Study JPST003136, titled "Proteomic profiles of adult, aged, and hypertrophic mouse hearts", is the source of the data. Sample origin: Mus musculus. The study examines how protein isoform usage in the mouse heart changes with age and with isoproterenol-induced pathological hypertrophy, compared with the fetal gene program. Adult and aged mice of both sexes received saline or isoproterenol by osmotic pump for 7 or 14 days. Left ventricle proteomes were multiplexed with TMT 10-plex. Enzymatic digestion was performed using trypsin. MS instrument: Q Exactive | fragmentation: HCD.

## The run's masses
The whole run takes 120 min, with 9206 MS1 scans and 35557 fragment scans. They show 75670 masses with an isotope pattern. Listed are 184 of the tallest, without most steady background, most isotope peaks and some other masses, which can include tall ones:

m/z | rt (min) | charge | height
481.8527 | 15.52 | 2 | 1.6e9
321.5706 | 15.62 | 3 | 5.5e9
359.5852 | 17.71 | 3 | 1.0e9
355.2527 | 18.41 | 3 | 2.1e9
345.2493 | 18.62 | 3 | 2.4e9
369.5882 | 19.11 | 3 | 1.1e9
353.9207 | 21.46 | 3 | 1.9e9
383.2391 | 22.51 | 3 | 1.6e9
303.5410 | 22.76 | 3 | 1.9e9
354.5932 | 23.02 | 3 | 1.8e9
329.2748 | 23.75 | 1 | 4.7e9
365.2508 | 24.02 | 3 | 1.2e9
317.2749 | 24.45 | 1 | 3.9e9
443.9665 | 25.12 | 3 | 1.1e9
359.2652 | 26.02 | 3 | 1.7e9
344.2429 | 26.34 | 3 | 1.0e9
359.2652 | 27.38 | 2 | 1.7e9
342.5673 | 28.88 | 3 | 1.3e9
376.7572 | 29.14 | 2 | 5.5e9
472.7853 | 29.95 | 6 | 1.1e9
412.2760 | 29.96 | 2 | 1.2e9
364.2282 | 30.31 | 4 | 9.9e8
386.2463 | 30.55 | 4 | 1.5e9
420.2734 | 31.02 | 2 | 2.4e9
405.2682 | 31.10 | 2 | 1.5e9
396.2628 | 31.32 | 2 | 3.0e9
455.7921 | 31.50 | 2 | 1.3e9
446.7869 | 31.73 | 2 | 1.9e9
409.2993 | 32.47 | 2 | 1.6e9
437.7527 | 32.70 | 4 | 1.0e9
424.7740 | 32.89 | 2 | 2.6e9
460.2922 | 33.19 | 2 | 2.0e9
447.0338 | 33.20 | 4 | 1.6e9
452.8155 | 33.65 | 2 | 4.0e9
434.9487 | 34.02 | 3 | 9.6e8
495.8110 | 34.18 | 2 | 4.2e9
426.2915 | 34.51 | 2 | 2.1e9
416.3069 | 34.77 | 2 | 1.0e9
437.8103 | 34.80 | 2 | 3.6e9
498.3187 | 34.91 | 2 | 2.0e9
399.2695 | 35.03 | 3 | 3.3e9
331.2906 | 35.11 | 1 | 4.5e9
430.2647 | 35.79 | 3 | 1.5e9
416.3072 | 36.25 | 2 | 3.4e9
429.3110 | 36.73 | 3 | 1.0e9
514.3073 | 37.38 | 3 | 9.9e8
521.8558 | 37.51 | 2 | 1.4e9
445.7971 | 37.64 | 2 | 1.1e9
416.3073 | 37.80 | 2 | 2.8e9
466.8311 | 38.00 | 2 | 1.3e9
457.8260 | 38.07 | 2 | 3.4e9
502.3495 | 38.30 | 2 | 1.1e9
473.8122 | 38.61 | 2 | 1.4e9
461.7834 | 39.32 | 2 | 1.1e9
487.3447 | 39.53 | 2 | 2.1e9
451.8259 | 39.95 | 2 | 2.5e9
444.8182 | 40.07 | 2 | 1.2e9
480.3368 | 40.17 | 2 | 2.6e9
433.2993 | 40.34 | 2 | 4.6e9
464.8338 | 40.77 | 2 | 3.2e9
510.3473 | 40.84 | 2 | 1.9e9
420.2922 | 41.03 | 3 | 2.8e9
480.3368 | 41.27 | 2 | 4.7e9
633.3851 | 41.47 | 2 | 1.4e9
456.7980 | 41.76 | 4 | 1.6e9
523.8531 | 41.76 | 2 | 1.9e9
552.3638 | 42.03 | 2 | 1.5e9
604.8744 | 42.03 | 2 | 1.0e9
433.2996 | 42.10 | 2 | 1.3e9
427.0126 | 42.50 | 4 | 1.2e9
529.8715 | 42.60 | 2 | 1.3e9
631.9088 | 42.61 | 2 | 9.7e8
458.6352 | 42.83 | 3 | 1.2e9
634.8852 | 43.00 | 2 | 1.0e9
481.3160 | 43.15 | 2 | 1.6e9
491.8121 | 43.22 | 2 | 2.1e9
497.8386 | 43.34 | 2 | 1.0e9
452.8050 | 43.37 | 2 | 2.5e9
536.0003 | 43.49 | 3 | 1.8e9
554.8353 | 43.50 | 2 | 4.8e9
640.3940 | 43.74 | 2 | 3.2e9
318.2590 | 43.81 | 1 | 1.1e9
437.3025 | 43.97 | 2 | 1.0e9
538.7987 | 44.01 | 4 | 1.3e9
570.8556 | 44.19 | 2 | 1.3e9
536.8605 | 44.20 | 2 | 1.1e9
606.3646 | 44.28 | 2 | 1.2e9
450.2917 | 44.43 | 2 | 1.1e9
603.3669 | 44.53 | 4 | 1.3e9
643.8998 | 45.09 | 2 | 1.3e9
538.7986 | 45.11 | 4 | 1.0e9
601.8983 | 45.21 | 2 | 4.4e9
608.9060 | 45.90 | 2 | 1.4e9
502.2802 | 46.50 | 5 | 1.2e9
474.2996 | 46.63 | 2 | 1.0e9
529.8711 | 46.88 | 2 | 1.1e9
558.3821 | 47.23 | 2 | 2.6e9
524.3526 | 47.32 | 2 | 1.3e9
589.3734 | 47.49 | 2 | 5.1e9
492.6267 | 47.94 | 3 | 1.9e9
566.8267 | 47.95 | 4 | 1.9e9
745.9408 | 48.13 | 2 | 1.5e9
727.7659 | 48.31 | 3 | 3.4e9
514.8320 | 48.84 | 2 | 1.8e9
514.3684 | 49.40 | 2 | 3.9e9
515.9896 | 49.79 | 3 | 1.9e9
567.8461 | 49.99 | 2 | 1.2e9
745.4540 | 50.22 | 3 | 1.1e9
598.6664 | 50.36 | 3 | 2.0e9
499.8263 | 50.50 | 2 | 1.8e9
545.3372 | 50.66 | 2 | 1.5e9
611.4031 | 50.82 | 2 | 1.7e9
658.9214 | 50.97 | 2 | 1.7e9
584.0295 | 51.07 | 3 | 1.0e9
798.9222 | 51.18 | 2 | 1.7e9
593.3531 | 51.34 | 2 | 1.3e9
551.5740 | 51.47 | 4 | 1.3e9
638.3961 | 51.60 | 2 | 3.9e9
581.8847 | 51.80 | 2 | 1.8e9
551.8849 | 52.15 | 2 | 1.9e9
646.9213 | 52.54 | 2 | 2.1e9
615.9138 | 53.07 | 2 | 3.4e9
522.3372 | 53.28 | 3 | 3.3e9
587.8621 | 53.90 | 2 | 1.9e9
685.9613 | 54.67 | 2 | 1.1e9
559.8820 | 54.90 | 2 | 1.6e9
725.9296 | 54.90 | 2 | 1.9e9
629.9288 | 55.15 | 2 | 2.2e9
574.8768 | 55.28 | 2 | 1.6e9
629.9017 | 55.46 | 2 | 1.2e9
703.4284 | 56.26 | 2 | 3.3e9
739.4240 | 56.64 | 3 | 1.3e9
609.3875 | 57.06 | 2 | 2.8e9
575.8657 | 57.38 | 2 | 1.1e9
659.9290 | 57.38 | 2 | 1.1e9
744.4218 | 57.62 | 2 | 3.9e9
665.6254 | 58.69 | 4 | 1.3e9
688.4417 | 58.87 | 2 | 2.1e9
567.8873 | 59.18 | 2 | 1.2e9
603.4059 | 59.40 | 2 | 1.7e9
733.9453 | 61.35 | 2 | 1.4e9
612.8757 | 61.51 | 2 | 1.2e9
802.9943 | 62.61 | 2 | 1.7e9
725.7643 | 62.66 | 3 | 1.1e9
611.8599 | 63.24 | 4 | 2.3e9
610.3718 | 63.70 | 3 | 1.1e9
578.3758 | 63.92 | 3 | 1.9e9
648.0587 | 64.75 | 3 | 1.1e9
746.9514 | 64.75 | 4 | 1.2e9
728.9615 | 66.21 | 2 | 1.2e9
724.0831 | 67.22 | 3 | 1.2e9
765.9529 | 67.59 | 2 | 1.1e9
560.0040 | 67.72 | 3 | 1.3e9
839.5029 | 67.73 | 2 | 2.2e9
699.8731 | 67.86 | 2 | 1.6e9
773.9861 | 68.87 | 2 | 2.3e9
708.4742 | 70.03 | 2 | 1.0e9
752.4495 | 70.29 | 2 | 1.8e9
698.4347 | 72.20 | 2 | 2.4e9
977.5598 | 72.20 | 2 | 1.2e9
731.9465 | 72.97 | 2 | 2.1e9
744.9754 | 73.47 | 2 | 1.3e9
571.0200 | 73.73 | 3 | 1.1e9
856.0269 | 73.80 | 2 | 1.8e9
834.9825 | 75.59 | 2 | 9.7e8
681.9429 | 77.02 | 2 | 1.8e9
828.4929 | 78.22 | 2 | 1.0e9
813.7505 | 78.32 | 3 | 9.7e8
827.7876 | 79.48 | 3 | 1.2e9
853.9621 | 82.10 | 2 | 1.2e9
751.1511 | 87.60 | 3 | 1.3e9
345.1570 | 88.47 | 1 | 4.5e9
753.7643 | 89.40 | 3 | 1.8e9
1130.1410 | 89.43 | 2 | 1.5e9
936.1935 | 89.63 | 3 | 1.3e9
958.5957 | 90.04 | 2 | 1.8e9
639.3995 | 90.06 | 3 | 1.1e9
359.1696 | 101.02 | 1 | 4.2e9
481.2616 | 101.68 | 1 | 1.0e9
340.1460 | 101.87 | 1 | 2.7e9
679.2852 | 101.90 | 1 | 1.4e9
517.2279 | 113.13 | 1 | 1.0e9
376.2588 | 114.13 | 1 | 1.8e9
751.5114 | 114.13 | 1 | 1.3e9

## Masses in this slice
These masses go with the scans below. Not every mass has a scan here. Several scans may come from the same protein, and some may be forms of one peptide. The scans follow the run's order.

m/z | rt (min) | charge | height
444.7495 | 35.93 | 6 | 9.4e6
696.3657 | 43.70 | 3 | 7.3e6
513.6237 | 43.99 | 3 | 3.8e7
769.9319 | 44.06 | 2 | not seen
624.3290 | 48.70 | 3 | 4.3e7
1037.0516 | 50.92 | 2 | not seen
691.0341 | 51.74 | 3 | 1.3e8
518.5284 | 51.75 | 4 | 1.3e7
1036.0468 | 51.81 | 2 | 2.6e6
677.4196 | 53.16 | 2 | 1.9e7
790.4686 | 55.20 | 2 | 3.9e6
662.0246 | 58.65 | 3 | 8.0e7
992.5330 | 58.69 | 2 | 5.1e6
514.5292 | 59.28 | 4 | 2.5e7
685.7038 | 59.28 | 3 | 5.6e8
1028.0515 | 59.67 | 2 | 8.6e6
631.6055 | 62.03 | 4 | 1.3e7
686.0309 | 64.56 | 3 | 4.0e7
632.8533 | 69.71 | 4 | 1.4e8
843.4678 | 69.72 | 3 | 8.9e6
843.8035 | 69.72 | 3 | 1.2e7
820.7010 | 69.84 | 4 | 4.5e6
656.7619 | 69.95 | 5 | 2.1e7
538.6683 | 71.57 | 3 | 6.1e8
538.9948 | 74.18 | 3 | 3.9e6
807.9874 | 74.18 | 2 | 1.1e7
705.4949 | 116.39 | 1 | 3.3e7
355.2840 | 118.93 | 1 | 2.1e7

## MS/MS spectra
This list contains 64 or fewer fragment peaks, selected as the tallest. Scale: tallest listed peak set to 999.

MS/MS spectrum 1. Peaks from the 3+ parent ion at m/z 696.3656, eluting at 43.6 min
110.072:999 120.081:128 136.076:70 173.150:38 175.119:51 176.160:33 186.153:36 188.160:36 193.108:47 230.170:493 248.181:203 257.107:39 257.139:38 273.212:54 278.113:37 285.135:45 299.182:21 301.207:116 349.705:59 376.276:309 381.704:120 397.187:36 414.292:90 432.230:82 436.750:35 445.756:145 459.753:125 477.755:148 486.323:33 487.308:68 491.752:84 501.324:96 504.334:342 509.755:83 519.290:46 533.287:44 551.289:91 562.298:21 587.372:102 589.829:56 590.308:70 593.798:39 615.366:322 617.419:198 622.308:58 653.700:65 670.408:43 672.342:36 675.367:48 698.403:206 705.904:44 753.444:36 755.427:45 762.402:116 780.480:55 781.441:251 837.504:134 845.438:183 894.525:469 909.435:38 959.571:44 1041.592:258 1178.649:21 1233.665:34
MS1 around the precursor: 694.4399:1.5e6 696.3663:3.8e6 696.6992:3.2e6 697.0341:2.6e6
Possible identities:
- [+229.1629]-ALSNM[+15.9949]M[+15.9949]HFGGYIQK[+229.1629] (confident, 99%)
Source protein: Troponin T, cardiac muscle (Tnnt2, P50752)
Peak labels: 376.276 [y1]; 504.334 [y2]; 617.419 [y3]; 780.480 [y4]; 837.504 [y5]; 894.525 [y6]; 1041.592 [y7]; 1178.649 [y8]; 589.829 [y8^2]; 301.207 [b1]; 414.292 [b2]; 501.324 [b3]; 615.366 [b4]; 762.402 [b5]; 909.435 [b6]; 486.323 [y2-18]; 487.308 [y2-17]; 698.403 [b5-64]; 845.438 [b6-64]; 273.212 [a1]; 587.372 [a4]; 257.139 [int. HF-28]; 278.113 [int. GGY]; 285.135 [int. HF]; 110.072 [imm(H)]; 120.081 [imm(F)]; 136.076 [imm(Y)]; 230.170 [whole tag]

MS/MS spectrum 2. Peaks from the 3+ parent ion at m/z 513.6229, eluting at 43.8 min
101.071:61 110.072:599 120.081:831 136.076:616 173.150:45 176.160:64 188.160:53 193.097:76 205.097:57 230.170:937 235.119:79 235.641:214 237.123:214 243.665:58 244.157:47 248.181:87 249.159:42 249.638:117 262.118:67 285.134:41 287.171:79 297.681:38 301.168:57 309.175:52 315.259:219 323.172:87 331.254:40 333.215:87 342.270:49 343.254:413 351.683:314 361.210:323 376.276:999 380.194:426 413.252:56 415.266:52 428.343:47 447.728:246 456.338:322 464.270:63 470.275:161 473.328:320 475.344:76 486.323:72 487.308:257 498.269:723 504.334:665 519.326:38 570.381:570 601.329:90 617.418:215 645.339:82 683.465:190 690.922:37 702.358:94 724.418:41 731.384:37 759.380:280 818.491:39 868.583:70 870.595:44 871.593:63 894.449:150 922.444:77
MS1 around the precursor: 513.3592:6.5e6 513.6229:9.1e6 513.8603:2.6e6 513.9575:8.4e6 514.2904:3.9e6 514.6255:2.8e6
Compared with scan 1, the neutral mass is about 548.23 Da lighter. The peaks in common include that scan's y1, y2 and y3. Shifted by that mass: that scan's b6 to 361.210 (b1 here).
Possible identities:
- [+229.1629]-MHFGGYIQK[+229.1629] (confident, 99%)
Source protein: Troponin T, cardiac muscle (Tnnt2, P50752)
Peak labels: 376.276 [y1]; 504.334 [y2]; 617.418 [y3]; 361.210 [b1]; 498.269 [b2]; 249.638 [b2^2]; 645.339 [b3]; 323.172 [b3^2]; 702.358 [b4]; 351.683 [b4^2]; 759.380 [b5]; 380.194 [b5^2]; 922.444 [b6]; 486.323 [y2-18]; 487.308 [y2-17]; 244.157 [y2-17^2]; 333.215 [a1]; 470.275 [a2]; 731.384 [a5]; 894.449 [a6]; 205.097 [int. FG]; 262.118 [int. FGG]; 285.134 [int. HF]; 101.071 [imm(Q)]; 110.072 [imm(H)]; 120.081 [imm(F)]; 136.076 [imm(Y)]; 230.170 [whole tag]

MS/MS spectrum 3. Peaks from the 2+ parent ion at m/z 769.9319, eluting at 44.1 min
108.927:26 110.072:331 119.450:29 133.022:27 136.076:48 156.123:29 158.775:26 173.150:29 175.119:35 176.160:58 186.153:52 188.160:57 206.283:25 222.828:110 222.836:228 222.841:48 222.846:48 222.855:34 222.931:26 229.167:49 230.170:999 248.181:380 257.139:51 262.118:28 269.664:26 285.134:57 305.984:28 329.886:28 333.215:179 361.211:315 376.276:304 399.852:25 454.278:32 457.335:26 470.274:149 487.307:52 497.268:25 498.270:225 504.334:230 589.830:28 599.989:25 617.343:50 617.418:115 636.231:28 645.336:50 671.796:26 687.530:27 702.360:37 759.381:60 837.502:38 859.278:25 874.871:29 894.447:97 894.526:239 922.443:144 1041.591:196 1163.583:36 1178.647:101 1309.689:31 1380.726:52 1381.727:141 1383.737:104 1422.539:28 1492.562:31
Same neutral mass as scan 2, in a different charge state and at about the same time. Shared peaks include that scan's b2, b3, b4, b5, b6, y1, y2 and y3.
Possible identities:
- [+229.1629]-MHFGGYIQK[+229.1629] (confident, 99%)
Source protein: Troponin T, cardiac muscle (Tnnt2, P50752)
Peak labels: 376.276 [y1]; 504.334 [y2]; 617.418 [y3]; 837.502 [y5]; 894.526 [y6]; 1041.591 [y7]; 1178.647 [y8]; 589.830 [y8^2]; 361.211 [b1]; 498.270 [b2]; 645.336 [b3]; 702.360 [b4]; 759.381 [b5]; 922.443 [b6]; 1163.583 [b8]; 487.307 [y2-17]; 333.215 [a1]; 470.274 [a2]; 617.343 [a3]; 894.447 [a6]; 257.139 [int. HF-28]; 262.118 [int. FGG]; 285.134 [int. HF]; 110.072 [imm(H)]; 136.076 [imm(Y)]; 230.170 [whole tag]

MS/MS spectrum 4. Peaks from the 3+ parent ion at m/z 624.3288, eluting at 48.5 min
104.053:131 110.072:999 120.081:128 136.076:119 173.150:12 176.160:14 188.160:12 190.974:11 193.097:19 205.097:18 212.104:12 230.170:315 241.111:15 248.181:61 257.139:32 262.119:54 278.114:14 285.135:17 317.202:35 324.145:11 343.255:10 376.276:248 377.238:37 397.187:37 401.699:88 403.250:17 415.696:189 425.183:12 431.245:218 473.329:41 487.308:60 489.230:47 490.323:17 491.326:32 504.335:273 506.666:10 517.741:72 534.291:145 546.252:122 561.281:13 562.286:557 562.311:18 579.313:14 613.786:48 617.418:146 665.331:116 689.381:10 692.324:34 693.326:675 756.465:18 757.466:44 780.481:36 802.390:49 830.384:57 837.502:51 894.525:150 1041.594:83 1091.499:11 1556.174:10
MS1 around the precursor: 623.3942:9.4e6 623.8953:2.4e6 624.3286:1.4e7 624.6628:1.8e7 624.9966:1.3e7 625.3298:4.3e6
Relative to scan 3, this peptide measures about 332.12 Da heavier. Shared peaks include scan 3's y1, y2, y3, y5, y6 and y7. Shifted by that mass: that scan's b1 to 693.326 (b4 here), b2 to 830.384 (b5 here), b5 to 1091.499 (b8 here).
Possible identities:
- [+229.1629]-SNMMHFGGYIQK[+229.1629] (confident, 99%)
Source protein: Troponin T, cardiac muscle (Tnnt2, P50752)
Peak labels: 376.276 [y1]; 504.335 [y2]; 617.418 [y3]; 780.481 [y4]; 837.502 [y5]; 894.525 [y6]; 1041.594 [y7]; 317.202 [b1]; 431.245 [b2]; 562.286 [b3]; 693.326 [b4]; 830.384 [b5]; 415.696 [b5^2]; 489.230 [b6^2]; 517.741 [b7^2]; 1091.499 [b8]; 546.252 [b8^2]; 487.308 [y2-17]; 403.250 [a2]; 534.291 [a3]; 665.331 [a4]; 802.390 [a5]; 205.097 [int. FG]; 257.139 [int. HF-28]; 262.119 [int. FGG]; 278.114 [int. GGY]; 285.135 [int. HF]; 425.183 [int. FGGY]; 104.053 [imm(M)]; 110.072 [imm(H)]; 120.081 [imm(F)]; 136.076 [imm(Y)]; 230.170 [whole tag]

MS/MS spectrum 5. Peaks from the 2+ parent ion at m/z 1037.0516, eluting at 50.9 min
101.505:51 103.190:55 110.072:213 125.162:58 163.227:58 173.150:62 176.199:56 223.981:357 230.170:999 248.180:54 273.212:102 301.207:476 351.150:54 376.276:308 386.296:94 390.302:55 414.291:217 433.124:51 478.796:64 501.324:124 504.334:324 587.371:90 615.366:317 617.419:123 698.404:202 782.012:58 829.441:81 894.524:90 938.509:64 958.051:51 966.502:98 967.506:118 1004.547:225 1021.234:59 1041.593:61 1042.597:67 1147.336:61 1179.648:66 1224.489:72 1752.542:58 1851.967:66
Possible identities:
- [+229.1629]-ALSNMM[+15.9949]HFGGYIQK[+229.1629] selected as M+2 (tentative, 55%)
- [+229.1629]-ALSNM[+15.9949]MHFGGYIQK[+229.1629] selected as M+2 (tentative, 45%)
Source protein: Troponin T, cardiac muscle (Tnnt2, P50752)
Peak labels (first sequence): 376.276 [y1]; 504.334 [y2]; 617.419 [y3]; 894.524 [y6]; 1041.593 [y7]; 301.207 [b1]; 414.291 [b2]; 501.324 [b3]; 615.366 [b4]; 829.441 [b6-64]; 966.502 [b7-64]; 273.212 [a1]; 386.296 [a2]; 587.371 [a4]; 110.072 [imm(H)]; 230.170 [whole tag]; 967.506 [b7-64 13C]; 1042.597 [y7 13C]

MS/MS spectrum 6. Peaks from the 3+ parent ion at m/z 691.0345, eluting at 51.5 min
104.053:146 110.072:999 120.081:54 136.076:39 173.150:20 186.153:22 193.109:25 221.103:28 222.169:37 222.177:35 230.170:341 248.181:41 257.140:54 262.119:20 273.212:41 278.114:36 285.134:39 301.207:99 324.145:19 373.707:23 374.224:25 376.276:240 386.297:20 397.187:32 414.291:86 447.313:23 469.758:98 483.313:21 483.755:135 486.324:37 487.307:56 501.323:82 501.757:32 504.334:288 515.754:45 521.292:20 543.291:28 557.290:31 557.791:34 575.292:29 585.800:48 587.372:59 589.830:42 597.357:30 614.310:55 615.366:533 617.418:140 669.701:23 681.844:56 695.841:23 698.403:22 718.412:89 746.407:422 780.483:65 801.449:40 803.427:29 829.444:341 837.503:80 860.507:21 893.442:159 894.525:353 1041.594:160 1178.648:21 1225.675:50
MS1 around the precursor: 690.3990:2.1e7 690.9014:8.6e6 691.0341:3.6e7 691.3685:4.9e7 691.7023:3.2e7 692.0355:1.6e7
Against scan 1, the neutral mass is about 15.99 Da lighter. Shared peaks include that scan's y2, y3, y4, y5, y6, y7, y8 and y8^2. Moved by the same mass: that scan's b5 to 746.407, b6 to 893.442.
Possible identities:
- [+229.1629]-ALSNMM[+15.9949]HFGGYIQK[+229.1629] (confident, 99%)
Source protein: Troponin T, cardiac muscle (Tnnt2, P50752)
Peak labels: 376.276 [y1]; 504.334 [y2]; 617.418 [y3]; 780.483 [y4]; 837.503 [y5]; 894.525 [y6]; 1041.594 [y7]; 1178.648 [y8]; 589.830 [y8^2]; 301.207 [b1]; 414.291 [b2]; 501.323 [b3]; 615.366 [b4]; 746.407 [b5]; 893.442 [b6]; 515.754 [b7^2]; 486.324 [y2-18]; 487.307 [y2-17]; 483.313 [b3-18]; 597.357 [b4-18]; 829.444 [b6-64]; 273.212 [a1]; 386.297 [a2]; 587.372 [a4]; 718.412 [a5]; 669.701 [p-64^3]; 257.140 [int. HF-28]; 262.119 [int. FGG]; 278.114 [int. GGY]; 285.134 [int. HF]; 104.053 [imm(M)]; 110.072 [imm(H)]; 120.081 [imm(F)]; 136.076 [imm(Y)]; 230.170 [whole tag]

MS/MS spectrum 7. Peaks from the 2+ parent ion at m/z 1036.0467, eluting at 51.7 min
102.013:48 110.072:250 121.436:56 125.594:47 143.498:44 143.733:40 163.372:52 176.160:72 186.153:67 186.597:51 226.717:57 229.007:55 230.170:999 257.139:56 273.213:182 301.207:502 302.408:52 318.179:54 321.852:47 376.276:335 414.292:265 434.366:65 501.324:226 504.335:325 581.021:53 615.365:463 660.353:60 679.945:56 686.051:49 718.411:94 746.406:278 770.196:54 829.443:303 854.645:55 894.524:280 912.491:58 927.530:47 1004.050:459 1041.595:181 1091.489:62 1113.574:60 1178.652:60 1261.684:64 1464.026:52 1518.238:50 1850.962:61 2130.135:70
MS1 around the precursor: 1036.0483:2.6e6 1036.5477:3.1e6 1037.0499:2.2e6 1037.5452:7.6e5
The same neutral mass as scan 6, at another charge and at about the same time. The peaks in common include scan 6's b3, b4, b5, y1, y2, y6, y7 and y8.
Possible identities:
- [+229.1629]-ALSNMM[+15.9949]HFGGYIQK[+229.1629] (confident, 98%)
Source protein: Troponin T, cardiac muscle (Tnnt2, P50752)
Peak labels: 376.276 [y1]; 504.335 [y2]; 894.524 [y6]; 1041.595 [y7]; 1178.652 [y8]; 301.207 [b1]; 414.292 [b2]; 501.324 [b3]; 615.365 [b4]; 746.406 [b5]; 1261.684 [y9-64]; 829.443 [b6-64]; 1113.574 [b8-64]; 273.213 [a1]; 718.411 [a5]; 1004.050 [p-64^2]; 110.072 [imm(H)]; 230.170 [whole tag]

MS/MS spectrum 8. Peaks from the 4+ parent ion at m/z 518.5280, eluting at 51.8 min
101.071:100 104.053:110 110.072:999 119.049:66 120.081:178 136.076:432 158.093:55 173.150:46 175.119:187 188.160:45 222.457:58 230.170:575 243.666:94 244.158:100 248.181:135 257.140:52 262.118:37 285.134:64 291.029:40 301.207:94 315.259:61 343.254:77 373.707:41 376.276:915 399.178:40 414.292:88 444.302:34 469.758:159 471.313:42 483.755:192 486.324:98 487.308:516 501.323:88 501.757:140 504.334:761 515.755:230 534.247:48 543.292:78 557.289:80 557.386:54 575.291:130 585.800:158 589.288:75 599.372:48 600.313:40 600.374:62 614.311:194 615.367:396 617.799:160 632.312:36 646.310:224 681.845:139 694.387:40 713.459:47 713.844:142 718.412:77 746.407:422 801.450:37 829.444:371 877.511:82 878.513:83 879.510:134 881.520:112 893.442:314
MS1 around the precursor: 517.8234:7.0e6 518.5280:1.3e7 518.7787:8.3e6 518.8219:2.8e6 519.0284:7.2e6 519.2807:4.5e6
The same neutral mass as scan 6, in a different charge state and at about the same time. The peaks in common include scan 6's b2, b3, b4, b5, b6, b7^2, y1 and y2.
Possible identities:
- [+229.1629]-ALSNMM[+15.9949]HFGGYIQK[+229.1629] (confident, 99%)
Source protein: Troponin T, cardiac muscle (Tnnt2, P50752)
Peak labels: 376.276 [y1]; 504.334 [y2]; 301.207 [b1]; 414.292 [b2]; 501.323 [b3]; 615.367 [b4]; 746.407 [b5]; 893.442 [b6]; 515.755 [b7^2]; 589.288 [b8^2]; 617.799 [b9^2]; 646.310 [b10^2]; 486.324 [y2-18]; 487.308 [y2-17]; 244.158 [y2-17^2]; 829.444 [b6-64]; 718.412 [a5]; 257.140 [int. HF-28]; 262.118 [int. FGG]; 285.134 [int. HF]; 399.178 [int. HFGG]; 101.071 [imm(Q)]; 104.053 [imm(M)]; 110.072 [imm(H)]; 120.081 [imm(F)]; 136.076 [imm(Y)]; 230.170 [whole tag]

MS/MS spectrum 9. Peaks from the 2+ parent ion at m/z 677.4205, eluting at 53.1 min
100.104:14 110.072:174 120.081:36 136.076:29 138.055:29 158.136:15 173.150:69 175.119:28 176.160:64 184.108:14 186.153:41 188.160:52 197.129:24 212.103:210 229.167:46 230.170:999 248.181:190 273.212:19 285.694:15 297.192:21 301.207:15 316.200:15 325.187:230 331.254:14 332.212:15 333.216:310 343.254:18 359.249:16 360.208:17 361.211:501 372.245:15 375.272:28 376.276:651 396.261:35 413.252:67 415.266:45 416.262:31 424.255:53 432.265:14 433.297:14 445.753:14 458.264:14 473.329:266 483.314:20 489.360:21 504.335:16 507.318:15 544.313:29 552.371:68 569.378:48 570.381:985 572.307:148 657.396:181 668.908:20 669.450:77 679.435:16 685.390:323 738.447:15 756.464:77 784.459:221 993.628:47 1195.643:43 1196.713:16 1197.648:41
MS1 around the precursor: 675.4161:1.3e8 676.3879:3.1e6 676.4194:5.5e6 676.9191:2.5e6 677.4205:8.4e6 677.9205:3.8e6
Possible identities:
- [+229.1629]-MPNLVPPK[+229.1629] (confident, 99%)
Source protein: Troponin T, cardiac muscle (Tnnt2, P50752)
Peak labels: 376.276 [y1]; 473.329 [y2]; 570.381 [y3]; 669.450 [y4]; 993.628 [y7]; 361.211 [b1]; 458.264 [b2]; 572.307 [b3]; 685.390 [b4]; 784.459 [b5]; 359.249 [y1-17]; 552.371 [y3-18]; 333.216 [a1]; 544.313 [a3]; 657.396 [a4]; 756.464 [a5]; 668.908 [p-17^2]; 184.108 [int. PN-28]; 197.129 [int. VP]; 212.103 [int. PN]; 325.187 [int. PNL]; 424.255 [int. PNLV]; 230.170 [whole tag]

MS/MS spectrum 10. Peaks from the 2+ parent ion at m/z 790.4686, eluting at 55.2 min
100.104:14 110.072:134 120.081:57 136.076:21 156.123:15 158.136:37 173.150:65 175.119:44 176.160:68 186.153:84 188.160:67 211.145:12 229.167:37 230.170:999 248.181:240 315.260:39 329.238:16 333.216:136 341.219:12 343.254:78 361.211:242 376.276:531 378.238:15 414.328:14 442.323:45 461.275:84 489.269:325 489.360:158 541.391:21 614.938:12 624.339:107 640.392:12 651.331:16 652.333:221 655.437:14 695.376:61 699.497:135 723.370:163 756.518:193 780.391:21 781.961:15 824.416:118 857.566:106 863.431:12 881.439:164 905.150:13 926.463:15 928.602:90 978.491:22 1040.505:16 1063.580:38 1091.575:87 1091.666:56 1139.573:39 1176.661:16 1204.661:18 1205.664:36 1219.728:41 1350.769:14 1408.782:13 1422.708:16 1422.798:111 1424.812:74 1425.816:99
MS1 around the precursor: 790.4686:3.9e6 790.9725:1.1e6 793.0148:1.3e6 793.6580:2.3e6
Possible identities:
- [+229.1629]-MQYATGPLLK[+229.1629] (confident, 99%)
Source protein: Thioredoxin reductase-like selenoprotein T (Selenot, P62342)
Peak labels: 376.276 [y1]; 489.360 [y2]; 699.497 [y4]; 756.518 [y5]; 857.566 [y6]; 928.602 [y7]; 1091.666 [y8]; 1219.728 [y9]; 361.211 [b1]; 489.269 [b2]; 652.333 [b3]; 723.370 [b4]; 824.416 [b5]; 881.439 [b6]; 978.491 [b7]; 1091.575 [b8]; 1204.661 [b9]; 863.431 [b6-18]; 333.216 [a1]; 461.275 [a2]; 624.339 [a3]; 695.376 [a4]; 1063.580 [a8]; 1176.661 [a9]; 781.961 [p-17^2]; 211.145 [int. PL]; 136.076 [imm(Y)]; 230.170 [whole tag]

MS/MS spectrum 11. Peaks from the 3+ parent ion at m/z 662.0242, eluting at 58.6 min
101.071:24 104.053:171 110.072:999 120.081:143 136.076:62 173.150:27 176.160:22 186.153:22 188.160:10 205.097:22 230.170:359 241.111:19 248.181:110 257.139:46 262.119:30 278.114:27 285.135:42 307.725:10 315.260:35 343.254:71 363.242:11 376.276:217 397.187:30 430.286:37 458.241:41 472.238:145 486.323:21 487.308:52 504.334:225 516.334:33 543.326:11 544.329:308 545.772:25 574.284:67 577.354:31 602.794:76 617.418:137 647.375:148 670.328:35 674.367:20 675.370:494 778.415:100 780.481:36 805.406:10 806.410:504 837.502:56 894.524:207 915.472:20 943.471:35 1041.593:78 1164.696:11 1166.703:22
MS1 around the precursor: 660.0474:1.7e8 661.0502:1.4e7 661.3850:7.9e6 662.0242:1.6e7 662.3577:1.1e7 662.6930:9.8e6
Relative to scan 4, the neutral mass is about 113.09 Da heavier. Recurring here: that scan's y1, y2, y3, y4, y5, y6 and y7. Shifted by that mass: scan 4's b1 to 430.286 (b2 here), b2 to 544.329 (b3 here), b3 to 675.370 (b4 here), b4 to 806.410 (b5 here), b5 to 943.471 (b6 here).
Possible identities:
- [+229.1629]-LSNMMHFGGYIQK[+229.1629] (confident, 99%)
Source protein: Troponin T, cardiac muscle (Tnnt2, P50752)
Peak labels: 376.276 [y1]; 504.334 [y2]; 617.418 [y3]; 780.481 [y4]; 837.502 [y5]; 894.524 [y6]; 1041.593 [y7]; 343.254 [b1]; 430.286 [b2]; 544.329 [b3]; 675.370 [b4]; 806.410 [b5]; 943.471 [b6]; 472.238 [b6^2]; 545.772 [b7^2]; 574.284 [b8^2]; 602.794 [b9^2]; 486.323 [y2-18]; 487.308 [y2-17]; 315.260 [a1]; 516.334 [a3]; 647.375 [a4]; 778.415 [a5]; 915.472 [a6]; 205.097 [int. FG]; 257.139 [int. HF-28]; 262.119 [int. FGG]; 278.114 [int. GGY]; 285.135 [int. HF]; 101.071 [imm(Q)]; 104.053 [imm(M)]; 110.072 [imm(H)]; 120.081 [imm(F)]; 136.076 [imm(Y)]; 230.170 [whole tag]

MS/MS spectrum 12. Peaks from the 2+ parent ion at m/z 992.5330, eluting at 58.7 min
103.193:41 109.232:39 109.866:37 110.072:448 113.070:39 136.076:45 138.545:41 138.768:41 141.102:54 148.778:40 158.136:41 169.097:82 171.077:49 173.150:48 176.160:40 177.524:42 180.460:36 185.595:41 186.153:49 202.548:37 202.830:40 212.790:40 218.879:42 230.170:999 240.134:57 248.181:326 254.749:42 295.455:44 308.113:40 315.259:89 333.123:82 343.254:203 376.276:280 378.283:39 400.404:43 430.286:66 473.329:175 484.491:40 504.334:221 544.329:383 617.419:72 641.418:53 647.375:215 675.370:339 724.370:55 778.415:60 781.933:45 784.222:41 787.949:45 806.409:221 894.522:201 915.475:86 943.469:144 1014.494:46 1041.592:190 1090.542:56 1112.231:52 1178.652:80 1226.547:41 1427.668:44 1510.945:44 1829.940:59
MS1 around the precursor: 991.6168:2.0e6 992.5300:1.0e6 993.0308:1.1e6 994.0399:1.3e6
Same neutral mass as scan 11, at another charge and at about the same time. Recurring here: that scan's b4, b5, b6, y1, y2, y3, y6 and y7.
Possible identities:
- [+229.1629]-LSNMMHFGGYIQK[+229.1629] (confident, 99%)
Source protein: Troponin T, cardiac muscle (Tnnt2, P50752)
Peak labels: 376.276 [y1]; 504.334 [y2]; 617.419 [y3]; 894.522 [y6]; 1041.592 [y7]; 1178.652 [y8]; 343.254 [b1]; 430.286 [b2]; 544.329 [b3]; 675.370 [b4]; 806.409 [b5]; 943.469 [b6]; 1090.542 [b7]; 315.259 [a1]; 647.375 [a4]; 778.415 [a5]; 915.475 [a6]; 333.123 [int. SNM]; 110.072 [imm(H)]; 136.076 [imm(Y)]; 230.170 [whole tag]

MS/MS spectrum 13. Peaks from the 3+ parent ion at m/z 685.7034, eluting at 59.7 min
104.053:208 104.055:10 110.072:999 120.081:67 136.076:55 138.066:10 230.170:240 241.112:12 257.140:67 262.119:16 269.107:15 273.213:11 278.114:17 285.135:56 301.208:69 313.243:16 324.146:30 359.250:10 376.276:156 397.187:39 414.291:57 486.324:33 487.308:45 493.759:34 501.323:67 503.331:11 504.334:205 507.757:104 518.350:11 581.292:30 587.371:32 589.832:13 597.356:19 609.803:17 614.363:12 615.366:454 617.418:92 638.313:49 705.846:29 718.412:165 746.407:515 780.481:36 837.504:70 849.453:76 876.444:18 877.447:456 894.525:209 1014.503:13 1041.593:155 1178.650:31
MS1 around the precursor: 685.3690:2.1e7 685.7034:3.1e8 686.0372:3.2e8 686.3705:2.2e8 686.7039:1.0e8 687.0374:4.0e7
Against scan 7, this peptide measures about 15.99 Da lighter. Shared peaks include that scan's b3, b4, b5, y1, y2, y6, y7 and y8.
Possible identities:
- [+229.1629]-ALSNMMHFGGYIQK[+229.1629] (confident, 99%)
Source protein: Troponin T, cardiac muscle (Tnnt2, P50752)
Peak labels: 376.276 [y1]; 504.334 [y2]; 617.418 [y3]; 780.481 [y4]; 837.504 [y5]; 894.525 [y6]; 1041.593 [y7]; 1178.650 [y8]; 589.832 [y8^2]; 301.208 [b1]; 414.291 [b2]; 501.323 [b3]; 615.366 [b4]; 746.407 [b5]; 877.447 [b6]; 1014.503 [b7]; 507.757 [b7^2]; 581.292 [b8^2]; 609.803 [b9^2]; 638.313 [b10^2]; 359.250 [y1-17]; 486.324 [y2-18]; 487.308 [y2-17]; 597.356 [b4-18]; 273.213 [a1]; 587.371 [a4]; 718.412 [a5]; 849.453 [a6]; 241.112 [int. MH-28]; 257.140 [int. HF-28]; 262.119 [int. FGG]; 269.107 [int. MH]; 278.114 [int. GGY]; 285.135 [int. HF]; 104.053 [imm(M)]; 110.072 [imm(H)]; 120.081 [imm(F)]; 136.076 [imm(Y)]; 230.170 [whole tag]

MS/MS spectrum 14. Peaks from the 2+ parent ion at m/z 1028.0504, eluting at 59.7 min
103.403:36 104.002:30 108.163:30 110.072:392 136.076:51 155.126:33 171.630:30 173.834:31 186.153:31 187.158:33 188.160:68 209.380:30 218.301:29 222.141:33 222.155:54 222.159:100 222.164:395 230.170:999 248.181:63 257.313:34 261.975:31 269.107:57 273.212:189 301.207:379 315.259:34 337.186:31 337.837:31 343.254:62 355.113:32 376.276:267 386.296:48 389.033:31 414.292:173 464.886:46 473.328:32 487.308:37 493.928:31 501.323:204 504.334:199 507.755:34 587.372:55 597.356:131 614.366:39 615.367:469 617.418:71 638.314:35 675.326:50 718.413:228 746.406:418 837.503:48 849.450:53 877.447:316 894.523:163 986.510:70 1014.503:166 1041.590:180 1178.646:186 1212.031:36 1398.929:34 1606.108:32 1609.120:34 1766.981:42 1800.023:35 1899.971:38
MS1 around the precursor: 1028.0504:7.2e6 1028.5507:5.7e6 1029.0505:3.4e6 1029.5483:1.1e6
Same neutral mass as scan 13, in a different charge state and at about the same time. Shared peaks include scan 13's b10^2, y1, y2, y3, y5, y6, y7 and y8.
Possible identities:
- [+229.1629]-ALSNMMHFGGYIQK[+229.1629] (confident, 99%)
Source protein: Troponin T, cardiac muscle (Tnnt2, P50752)
Peak labels: 376.276 [y1]; 504.334 [y2]; 617.418 [y3]; 837.503 [y5]; 894.523 [y6]; 1041.590 [y7]; 1178.646 [y8]; 301.207 [b1]; 414.292 [b2]; 501.323 [b3]; 615.367 [b4]; 746.406 [b5]; 877.447 [b6]; 1014.503 [b7]; 507.755 [b7^2]; 638.314 [b10^2]; 487.308 [y2-17]; 597.356 [b4-18]; 273.212 [a1]; 386.296 [a2]; 473.328 [a3]; 587.372 [a4]; 718.413 [a5]; 849.450 [a6]; 986.510 [a7]; 269.107 [int. MH]; 110.072 [imm(H)]; 136.076 [imm(Y)]; 230.170 [whole tag]

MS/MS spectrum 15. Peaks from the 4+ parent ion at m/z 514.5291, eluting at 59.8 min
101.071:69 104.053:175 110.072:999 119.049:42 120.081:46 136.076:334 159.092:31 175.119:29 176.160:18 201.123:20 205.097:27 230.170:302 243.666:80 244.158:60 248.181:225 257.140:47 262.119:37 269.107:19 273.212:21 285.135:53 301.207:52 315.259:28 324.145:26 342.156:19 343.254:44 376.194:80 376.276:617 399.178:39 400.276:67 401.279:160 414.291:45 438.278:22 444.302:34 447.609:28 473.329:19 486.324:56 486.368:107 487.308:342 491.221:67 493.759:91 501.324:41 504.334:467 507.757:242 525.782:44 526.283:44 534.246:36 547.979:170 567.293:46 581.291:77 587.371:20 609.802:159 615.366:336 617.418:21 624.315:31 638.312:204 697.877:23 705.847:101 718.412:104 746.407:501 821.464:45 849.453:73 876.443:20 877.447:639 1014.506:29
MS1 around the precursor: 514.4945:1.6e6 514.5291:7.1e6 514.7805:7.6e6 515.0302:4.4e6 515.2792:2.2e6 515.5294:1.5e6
The same neutral mass as scan 14, in a different charge state and at about the same time. Shared peaks include that scan's b5, b6, b7, b7^2, b10^2, y1, y2 and y3.
Possible identities:
- [+229.1629]-ALSNMMHFGGYIQK[+229.1629] (confident, 99%)
Source protein: Troponin T, cardiac muscle (Tnnt2, P50752)
Peak labels: 376.276 [y1]; 504.334 [y2]; 617.418 [y3]; 301.207 [b1]; 414.291 [b2]; 501.324 [b3]; 615.366 [b4]; 746.407 [b5]; 877.447 [b6]; 1014.506 [b7]; 507.757 [b7^2]; 581.291 [b8^2]; 609.802 [b9^2]; 638.312 [b10^2]; 486.324 [y2-18]; 487.308 [y2-17]; 244.158 [y2-17^2]; 273.212 [a1]; 473.329 [a3]; 587.371 [a4]; 718.412 [a5]; 849.453 [a6]; 201.123 [int. LS]; 205.097 [int. FG]; 257.140 [int. HF-28]; 262.119 [int. FGG]; 269.107 [int. MH]; 285.135 [int. HF]; 342.156 [int. HFG]; 399.178 [int. HFGG]; 101.071 [imm(Q)]; 104.053 [imm(M)]; 110.072 [imm(H)]; 120.081 [imm(F)]; 136.076 [imm(Y)]; 230.170 [whole tag]

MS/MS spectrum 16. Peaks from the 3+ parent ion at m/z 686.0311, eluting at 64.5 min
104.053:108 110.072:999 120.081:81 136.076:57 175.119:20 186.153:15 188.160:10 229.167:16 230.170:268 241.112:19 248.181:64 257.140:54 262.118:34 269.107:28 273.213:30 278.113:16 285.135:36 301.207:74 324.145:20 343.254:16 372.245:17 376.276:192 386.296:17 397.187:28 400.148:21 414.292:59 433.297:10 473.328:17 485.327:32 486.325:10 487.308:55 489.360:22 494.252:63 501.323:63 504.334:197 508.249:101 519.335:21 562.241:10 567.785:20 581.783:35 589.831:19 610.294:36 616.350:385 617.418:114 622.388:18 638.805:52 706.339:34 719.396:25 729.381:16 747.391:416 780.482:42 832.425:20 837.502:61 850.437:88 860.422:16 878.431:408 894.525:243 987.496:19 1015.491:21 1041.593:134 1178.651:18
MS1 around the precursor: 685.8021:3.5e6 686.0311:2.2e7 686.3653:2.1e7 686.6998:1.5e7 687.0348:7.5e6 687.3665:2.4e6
Compared with scan 13, the neutral mass is about 0.98 Da heavier. The peaks in common include scan 13's y2, y3, y4, y5, y6, y7, y8 and y8^2. Moved by the same mass, divided by the ion's charge: that scan's b4 to 616.350, b5 to 747.391, b6 to 878.431, b7 to 1015.491, b7^2 to 508.249.
Possible identities:
- [+229.1629]-ALSN[+0.9840]MMHFGGYIQK[+229.1629] (confident, 99%)
Source protein: Troponin T, cardiac muscle (Tnnt2, P50752)
Peak labels: 376.276 [y1]; 504.334 [y2]; 617.418 [y3]; 780.482 [y4]; 837.502 [y5]; 894.525 [y6]; 1041.593 [y7]; 1178.651 [y8]; 589.831 [y8^2]; 301.207 [b1]; 414.292 [b2]; 501.323 [b3]; 616.350 [b4]; 747.391 [b5]; 878.431 [b6]; 1015.491 [b7]; 508.249 [b7^2]; 581.783 [b8^2]; 610.294 [b9^2]; 638.805 [b10^2]; 486.325 [y2-18]; 487.308 [y2-17]; 729.381 [b5-18]; 860.422 [b6-18]; 273.213 [a1]; 386.296 [a2]; 473.328 [a3]; 719.396 [a5]; 850.437 [a6]; 987.496 [a7]; 241.112 [int. MH-28]; 257.140 [int. HF-28]; 262.118 [int. FGG]; 269.107 [int. MH]; 278.113 [int. GGY]; 285.135 [int. HF]; 400.148 [int. MMH]; 104.053 [imm(M)]; 110.072 [imm(H)]; 120.081 [imm(F)]; 136.076 [imm(Y)]; 230.170 [whole tag]

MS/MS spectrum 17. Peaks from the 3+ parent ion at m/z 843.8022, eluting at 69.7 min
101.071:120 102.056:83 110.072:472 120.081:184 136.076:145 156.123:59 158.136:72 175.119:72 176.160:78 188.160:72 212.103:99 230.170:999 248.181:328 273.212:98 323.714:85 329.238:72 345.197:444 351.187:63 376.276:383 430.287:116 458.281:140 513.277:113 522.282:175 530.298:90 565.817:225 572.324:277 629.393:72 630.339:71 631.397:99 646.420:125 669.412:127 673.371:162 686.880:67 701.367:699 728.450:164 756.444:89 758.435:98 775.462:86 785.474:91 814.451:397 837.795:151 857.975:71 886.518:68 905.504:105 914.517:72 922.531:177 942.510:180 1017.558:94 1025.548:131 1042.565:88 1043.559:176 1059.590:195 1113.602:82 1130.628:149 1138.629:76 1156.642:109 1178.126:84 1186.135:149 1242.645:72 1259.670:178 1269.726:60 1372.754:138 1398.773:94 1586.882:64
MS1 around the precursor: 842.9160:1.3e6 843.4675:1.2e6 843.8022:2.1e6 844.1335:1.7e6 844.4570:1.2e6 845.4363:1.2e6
Possible identities:
- [+229.1629]-DLNELQTLIEAHFENRK[+229.1629] selected as M+1 (confident, 99%)
Source protein: Troponin T, cardiac muscle (Tnnt2, P50752)
Peak labels: 376.276 [y1]; 646.420 [y3]; 323.714 [y3^2]; 775.462 [y4]; 922.531 [y5]; 1059.590 [y6]; 530.298 [y6^2]; 1130.628 [y7]; 565.817 [y7^2]; 1259.670 [y8]; 630.339 [y8^2]; 1372.754 [y9]; 686.880 [y9^2]; 1586.882 [y11]; 857.975 [y12^2]; 914.517 [y13^2]; 345.197 [b1]; 458.281 [b2]; 572.324 [b3]; 701.367 [b4]; 814.451 [b5]; 942.510 [b6]; 1043.559 [b7]; 1156.642 [b8]; 1269.726 [b9]; 1398.773 [b10]; 629.393 [y3-17]; 758.435 [y4-17]; 905.504 [y5-17]; 1042.565 [y6-17]; 1113.602 [y7-17]; 1242.645 [y8-17]; 1025.548 [b7-18]; 1138.629 [b8-18]; 430.287 [a2]; 673.371 [a4]; 837.795 [p-17^3]; 101.071 [imm(Q)]; 102.056 [imm(E)]; 110.072 [imm(H)]; 120.081 [imm(F)]; 230.170 [whole tag]

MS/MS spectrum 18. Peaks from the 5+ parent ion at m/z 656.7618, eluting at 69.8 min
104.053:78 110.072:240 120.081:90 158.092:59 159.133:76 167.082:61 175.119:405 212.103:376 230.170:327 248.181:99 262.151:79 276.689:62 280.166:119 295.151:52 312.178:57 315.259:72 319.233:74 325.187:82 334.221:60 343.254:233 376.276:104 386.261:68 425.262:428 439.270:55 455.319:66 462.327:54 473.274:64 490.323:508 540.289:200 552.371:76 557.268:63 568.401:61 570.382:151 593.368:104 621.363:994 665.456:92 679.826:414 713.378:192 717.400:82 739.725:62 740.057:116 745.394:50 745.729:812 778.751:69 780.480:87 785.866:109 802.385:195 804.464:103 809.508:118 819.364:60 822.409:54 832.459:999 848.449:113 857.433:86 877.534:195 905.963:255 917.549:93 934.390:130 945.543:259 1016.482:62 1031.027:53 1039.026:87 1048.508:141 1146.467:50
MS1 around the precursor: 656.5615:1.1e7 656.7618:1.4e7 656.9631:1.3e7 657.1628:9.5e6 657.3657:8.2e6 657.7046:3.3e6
Possible identities:
- [+229.1629]-LFMPNLVPPK[+229.1629]IPDGERVDFDDIHR selected as M+1 (confident, 99%)
Source protein: Troponin T, cardiac muscle (Tnnt2, P50752)
Peak labels: 175.119 [y1]; 312.178 [y2]; 425.262 [y3]; 540.289 [y4]; 802.385 [y6]; 1016.482 [y8]; 679.826 [y11^2]; 785.866 [y13^2]; 713.378 [y16^3]; 745.729 [y17^3]; 778.751 [y18^3]; 343.254 [b1]; 490.323 [b2]; 621.363 [b3]; 832.459 [b5]; 945.543 [b6]; 158.092 [y1-17]; 295.151 [y2-17]; 315.259 [a1]; 462.327 [a2]; 593.368 [a3]; 804.464 [a5]; 917.549 [a6]; 212.103 [int. PN]; 325.187 [int. PNL]; 455.319 [int. PK[+229.1629]]; 552.371 [int. PPK[+229.1629]]; 568.401 [int. PK[+229.1629]I]; 665.456 [int. PPK[+229.1629]I]; 780.480 [int. PK[+229.1629]IPD]; 877.534 [int. PPK[+229.1629]IPD]; 104.053 [imm(M)]; 110.072 [imm(H)]; 120.081 [imm(F)]; 230.170 [whole tag]

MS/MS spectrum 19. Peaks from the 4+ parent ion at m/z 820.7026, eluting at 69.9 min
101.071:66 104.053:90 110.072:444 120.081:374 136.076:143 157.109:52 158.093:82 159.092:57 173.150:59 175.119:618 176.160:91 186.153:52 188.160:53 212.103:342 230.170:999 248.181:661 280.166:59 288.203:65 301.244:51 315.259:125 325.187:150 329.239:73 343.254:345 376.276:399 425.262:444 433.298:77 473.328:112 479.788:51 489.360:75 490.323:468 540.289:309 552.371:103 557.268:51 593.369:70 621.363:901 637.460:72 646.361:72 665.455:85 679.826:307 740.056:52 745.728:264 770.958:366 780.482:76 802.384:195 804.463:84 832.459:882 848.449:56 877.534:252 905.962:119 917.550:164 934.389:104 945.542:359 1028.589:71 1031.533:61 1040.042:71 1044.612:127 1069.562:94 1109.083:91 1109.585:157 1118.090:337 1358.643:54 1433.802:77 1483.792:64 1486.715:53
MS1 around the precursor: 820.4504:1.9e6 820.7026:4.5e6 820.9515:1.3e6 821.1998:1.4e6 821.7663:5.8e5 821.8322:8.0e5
Possible identities:
- [+229.1629]-LFMPNLVPPK[+229.1629]IPDGERVDFDDIHR selected as M+1 (confident, 99%)
Source protein: Troponin T, cardiac muscle (Tnnt2, P50752)
Peak labels: 175.119 [y1]; 425.262 [y3]; 540.289 [y4]; 802.384 [y6]; 1358.643 [y11]; 679.826 [y11^2]; 1069.562 [y16^2]; 1118.090 [y17^2]; 745.728 [y17^3]; 343.254 [b1]; 490.323 [b2]; 621.363 [b3]; 832.459 [b5]; 945.542 [b6]; 1044.612 [b7]; 157.109 [y1-18]; 158.093 [y1-17]; 1109.083 [y17-18^2]; 1109.585 [y17-17^2]; 315.259 [a1]; 593.369 [a3]; 804.463 [a5]; 917.550 [a6]; 212.103 [int. PN]; 325.187 [int. PNL]; 552.371 [int. PPK[+229.1629]]; 665.455 [int. PPK[+229.1629]I]; 780.482 [int. PK[+229.1629]IPD]; 877.534 [int. PPK[+229.1629]IPD]; 104.053 [imm(M)]; 110.072 [imm(H)]; 120.081 [imm(F)]; 230.170 [whole tag]

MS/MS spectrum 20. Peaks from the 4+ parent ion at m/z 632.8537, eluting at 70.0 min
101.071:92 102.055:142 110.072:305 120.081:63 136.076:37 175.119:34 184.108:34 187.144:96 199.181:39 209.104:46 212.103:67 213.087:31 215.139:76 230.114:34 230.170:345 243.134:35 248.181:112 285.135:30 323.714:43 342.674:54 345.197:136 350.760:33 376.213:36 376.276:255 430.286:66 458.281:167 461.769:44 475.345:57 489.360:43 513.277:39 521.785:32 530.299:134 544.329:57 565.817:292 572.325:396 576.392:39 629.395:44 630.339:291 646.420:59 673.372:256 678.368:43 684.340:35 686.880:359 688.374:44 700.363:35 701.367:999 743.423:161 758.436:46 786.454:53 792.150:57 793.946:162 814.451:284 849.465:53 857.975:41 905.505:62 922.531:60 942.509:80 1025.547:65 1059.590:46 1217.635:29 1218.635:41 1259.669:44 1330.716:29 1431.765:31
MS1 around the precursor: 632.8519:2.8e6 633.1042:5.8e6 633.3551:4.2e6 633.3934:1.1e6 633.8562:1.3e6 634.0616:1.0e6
Possible identities:
- [+229.1629]-DLNELQTLIEAHFENRK[+229.1629] (confident, 99%)
Source protein: Troponin T, cardiac muscle (Tnnt2, P50752)
Peak labels: 376.276 [y1]; 646.420 [y3]; 323.714 [y3^2]; 922.531 [y5]; 461.769 [y5^2]; 1059.590 [y6]; 530.299 [y6^2]; 565.817 [y7^2]; 1259.669 [y8]; 630.339 [y8^2]; 686.880 [y9^2]; 743.423 [y10^2]; 793.946 [y11^2]; 857.975 [y12^2]; 345.197 [b1]; 458.281 [b2]; 572.325 [b3]; 701.367 [b4]; 814.451 [b5]; 942.509 [b6]; 629.395 [y3-17]; 758.436 [y4-17]; 905.505 [y5-17]; 521.785 [y6-17^2]; 678.368 [y9-17^2]; 849.465 [y12-17^2]; 684.340 [b4-17]; 1025.547 [b7-18]; 430.286 [a2]; 544.329 [a3]; 673.372 [a4]; 786.454 [a5]; 187.144 [int. TL-28]; 209.104 [int. AH]; 212.103 [int. QT-18]; 215.139 [int. TL]; 230.114 [int. QT]; 243.134 [int. EL]; 285.135 [int. HF]; 101.071 [imm(Q)]; 102.055 [imm(E)]; 110.072 [imm(H)]; 120.081 [imm(F)]; 230.170 [whole tag]

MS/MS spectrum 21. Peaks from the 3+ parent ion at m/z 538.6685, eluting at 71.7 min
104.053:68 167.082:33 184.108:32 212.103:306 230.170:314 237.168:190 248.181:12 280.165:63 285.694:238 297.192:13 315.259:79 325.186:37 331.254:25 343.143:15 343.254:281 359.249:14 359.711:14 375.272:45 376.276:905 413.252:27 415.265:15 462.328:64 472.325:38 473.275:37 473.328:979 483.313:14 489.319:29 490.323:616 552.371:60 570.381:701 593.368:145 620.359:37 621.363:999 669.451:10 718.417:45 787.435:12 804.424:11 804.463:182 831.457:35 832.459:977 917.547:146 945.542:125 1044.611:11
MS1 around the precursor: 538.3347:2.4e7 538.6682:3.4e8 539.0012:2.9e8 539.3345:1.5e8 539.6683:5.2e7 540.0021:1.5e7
Compared with scan 9, the neutral mass is about 260.16 Da heavier. Recurring here: scan 9's y1, y2, y3 and y4. Shifted by that mass: that scan's b1 to 621.363 (b3 here), b2 to 718.417 (b4 here), b3 to 832.459 (b5 here), b4 to 945.542 (b6 here), b5 to 1044.611 (b7 here).
Possible identities:
- [+229.1629]-LFMPNLVPPK[+229.1629] (confident, 99%)
Source protein: Troponin T, cardiac muscle (Tnnt2, P50752)
Peak labels: 376.276 [y1]; 473.328 [y2]; 237.168 [y2^2]; 570.381 [y3]; 285.694 [y3^2]; 669.451 [y4]; 343.254 [b1]; 490.323 [b2]; 621.363 [b3]; 718.417 [b4]; 832.459 [b5]; 945.542 [b6]; 1044.611 [b7]; 359.249 [y1-17]; 552.371 [y3-18]; 315.259 [a1]; 462.328 [a2]; 593.368 [a3]; 804.463 [a5]; 917.547 [a6]; 184.108 [int. PN-28]; 212.103 [int. PN]; 325.186 [int. PNL]; 343.143 [int. MPN]; 104.053 [imm(M)]; 230.170 [whole tag]

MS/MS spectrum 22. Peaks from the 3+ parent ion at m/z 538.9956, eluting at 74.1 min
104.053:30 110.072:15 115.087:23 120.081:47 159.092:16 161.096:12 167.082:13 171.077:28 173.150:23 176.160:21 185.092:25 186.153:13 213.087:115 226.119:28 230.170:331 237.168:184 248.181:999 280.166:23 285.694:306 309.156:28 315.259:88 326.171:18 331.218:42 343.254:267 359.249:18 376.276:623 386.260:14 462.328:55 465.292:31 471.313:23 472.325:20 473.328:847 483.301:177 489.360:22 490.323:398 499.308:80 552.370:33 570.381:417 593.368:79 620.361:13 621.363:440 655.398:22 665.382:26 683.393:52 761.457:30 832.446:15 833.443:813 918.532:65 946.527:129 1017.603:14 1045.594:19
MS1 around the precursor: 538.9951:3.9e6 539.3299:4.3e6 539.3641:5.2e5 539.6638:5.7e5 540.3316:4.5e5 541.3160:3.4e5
Compared with scan 21, this peptide measures about 0.98 Da heavier. Recurring here: scan 21's b1, b2, b3, y1, y2, y2^2, y3 and y3^2. Moved by the same mass: that scan's b5 to 833.443, b6 to 946.527, b7 to 1045.594.
Possible identities:
- [+229.1629]-LFMPN[+0.9840]LVPPK[+229.1629] (confident, 98%)
Source protein: Troponin T, cardiac muscle (Tnnt2, P50752)
Peak labels: 376.276 [y1]; 473.328 [y2]; 237.168 [y2^2]; 570.381 [y3]; 285.694 [y3^2]; 343.254 [b1]; 490.323 [b2]; 621.363 [b3]; 833.443 [b5]; 946.527 [b6]; 1045.594 [b7]; 359.249 [y1-17]; 552.370 [y3-18]; 315.259 [a1]; 462.328 [a2]; 593.368 [a3]; 918.532 [a6]; 1017.603 [a7]; 185.092 [int. PN[+0.9840]-28]; 213.087 [int. PN[+0.9840]]; 326.171 [int. PN[+0.9840]L]; 104.053 [imm(M)]; 120.081 [imm(F)]; 230.170 [whole tag]

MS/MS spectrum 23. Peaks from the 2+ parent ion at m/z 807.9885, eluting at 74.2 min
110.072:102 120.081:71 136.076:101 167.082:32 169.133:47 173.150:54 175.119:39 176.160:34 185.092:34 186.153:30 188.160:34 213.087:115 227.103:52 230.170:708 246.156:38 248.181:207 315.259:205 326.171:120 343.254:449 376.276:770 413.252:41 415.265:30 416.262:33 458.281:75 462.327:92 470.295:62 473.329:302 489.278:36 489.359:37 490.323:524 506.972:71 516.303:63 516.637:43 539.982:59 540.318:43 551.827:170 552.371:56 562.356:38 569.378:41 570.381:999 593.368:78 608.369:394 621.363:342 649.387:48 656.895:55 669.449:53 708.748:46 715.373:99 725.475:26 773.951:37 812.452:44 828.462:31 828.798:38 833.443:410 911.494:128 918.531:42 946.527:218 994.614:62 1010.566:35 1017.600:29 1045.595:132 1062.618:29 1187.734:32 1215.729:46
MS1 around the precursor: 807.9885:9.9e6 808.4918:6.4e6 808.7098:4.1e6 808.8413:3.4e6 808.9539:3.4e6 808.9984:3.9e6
The same neutral mass as scan 22, at another charge and at about the same time. Shared peaks include that scan's b2, b3, b5, b6, b7, y1, y2 and y3.
Possible identities:
- [+229.1629]-LFMPN[+0.9840]LVPPK[+229.1629] (confident, 98%)
Source protein: Troponin T, cardiac muscle (Tnnt2, P50752)
Peak labels: 376.276 [y1]; 473.329 [y2]; 570.381 [y3]; 669.449 [y4]; 994.614 [y7]; 343.254 [b1]; 490.323 [b2]; 621.363 [b3]; 833.443 [b5]; 946.527 [b6]; 1045.595 [b7]; 552.371 [y3-18]; 315.259 [a1]; 462.327 [a2]; 593.368 [a3]; 918.531 [a6]; 1017.600 [a7]; 185.092 [int. PN[+0.9840]-28]; 213.087 [int. PN[+0.9840]]; 326.171 [int. PN[+0.9840]L]; 120.081 [imm(F)]; 230.170 [whole tag]

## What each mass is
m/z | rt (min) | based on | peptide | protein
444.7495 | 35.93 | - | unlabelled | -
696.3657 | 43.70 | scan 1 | [+229.1629]-ALSNM[+15.9949]M[+15.9949]HFGGYIQK[+229.1629] | Tnnt2
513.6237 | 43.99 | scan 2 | [+229.1629]-MHFGGYIQK[+229.1629] | Tnnt2
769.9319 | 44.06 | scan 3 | [+229.1629]-MHFGGYIQK[+229.1629] | Tnnt2
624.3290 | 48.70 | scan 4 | [+229.1629]-SNMMHFGGYIQK[+229.1629] | Tnnt2
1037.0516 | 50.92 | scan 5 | [+229.1629]-ALSNMM[+15.9949]HFGGYIQK[+229.1629] selected as M+2 (site uncertain) | Tnnt2
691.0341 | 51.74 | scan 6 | [+229.1629]-ALSNMM[+15.9949]HFGGYIQK[+229.1629] | Tnnt2
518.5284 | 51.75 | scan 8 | [+229.1629]-ALSNMM[+15.9949]HFGGYIQK[+229.1629] | Tnnt2
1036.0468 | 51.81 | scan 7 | [+229.1629]-ALSNMM[+15.9949]HFGGYIQK[+229.1629] | Tnnt2
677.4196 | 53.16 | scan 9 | [+229.1629]-MPNLVPPK[+229.1629] | Tnnt2
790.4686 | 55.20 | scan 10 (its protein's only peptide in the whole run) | [+229.1629]-MQYATGPLLK[+229.1629] | Selenot (rests on one peptide)
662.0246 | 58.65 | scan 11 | [+229.1629]-LSNMMHFGGYIQK[+229.1629] | Tnnt2
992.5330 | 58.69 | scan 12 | [+229.1629]-LSNMMHFGGYIQK[+229.1629] | Tnnt2
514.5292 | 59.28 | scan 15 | [+229.1629]-ALSNMMHFGGYIQK[+229.1629] | Tnnt2
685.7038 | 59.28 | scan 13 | [+229.1629]-ALSNMMHFGGYIQK[+229.1629] | Tnnt2
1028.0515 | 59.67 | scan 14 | [+229.1629]-ALSNMMHFGGYIQK[+229.1629] | Tnnt2
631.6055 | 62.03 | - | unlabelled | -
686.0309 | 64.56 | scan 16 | [+229.1629]-ALSN[+0.9840]MMHFGGYIQK[+229.1629] | Tnnt2
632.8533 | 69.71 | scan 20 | [+229.1629]-DLNELQTLIEAHFENRK[+229.1629] | Tnnt2
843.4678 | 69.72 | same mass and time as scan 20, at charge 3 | [+229.1629]-DLNELQTLIEAHFENRK[+229.1629] | Tnnt2
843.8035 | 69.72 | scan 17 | [+229.1629]-DLNELQTLIEAHFENRK[+229.1629] selected as M+1 | Tnnt2
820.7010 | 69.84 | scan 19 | [+229.1629]-LFMPNLVPPK[+229.1629]IPDGERVDFDDIHR selected as M+1 | Tnnt2
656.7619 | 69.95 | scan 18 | [+229.1629]-LFMPNLVPPK[+229.1629]IPDGERVDFDDIHR selected as M+1 | Tnnt2
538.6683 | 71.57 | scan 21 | [+229.1629]-LFMPNLVPPK[+229.1629] | Tnnt2
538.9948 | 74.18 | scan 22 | [+229.1629]-LFMPN[+0.9840]LVPPK[+229.1629] | Tnnt2
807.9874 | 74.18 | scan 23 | [+229.1629]-LFMPN[+0.9840]LVPPK[+229.1629] | Tnnt2
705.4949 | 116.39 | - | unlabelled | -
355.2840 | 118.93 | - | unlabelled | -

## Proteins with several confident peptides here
- Scans 1, 2, 3, 4, 5, 6, 7, 8, 9, 11, 12, 13, 14, 15, 16, 17, 18, 19, 20, 21, 22 and 23: 8 peptides of Troponin T, cardiac muscle (Tnnt2, P50752). These scans cover residues 82-105, 111-127 and 190-203 of its 301 residues.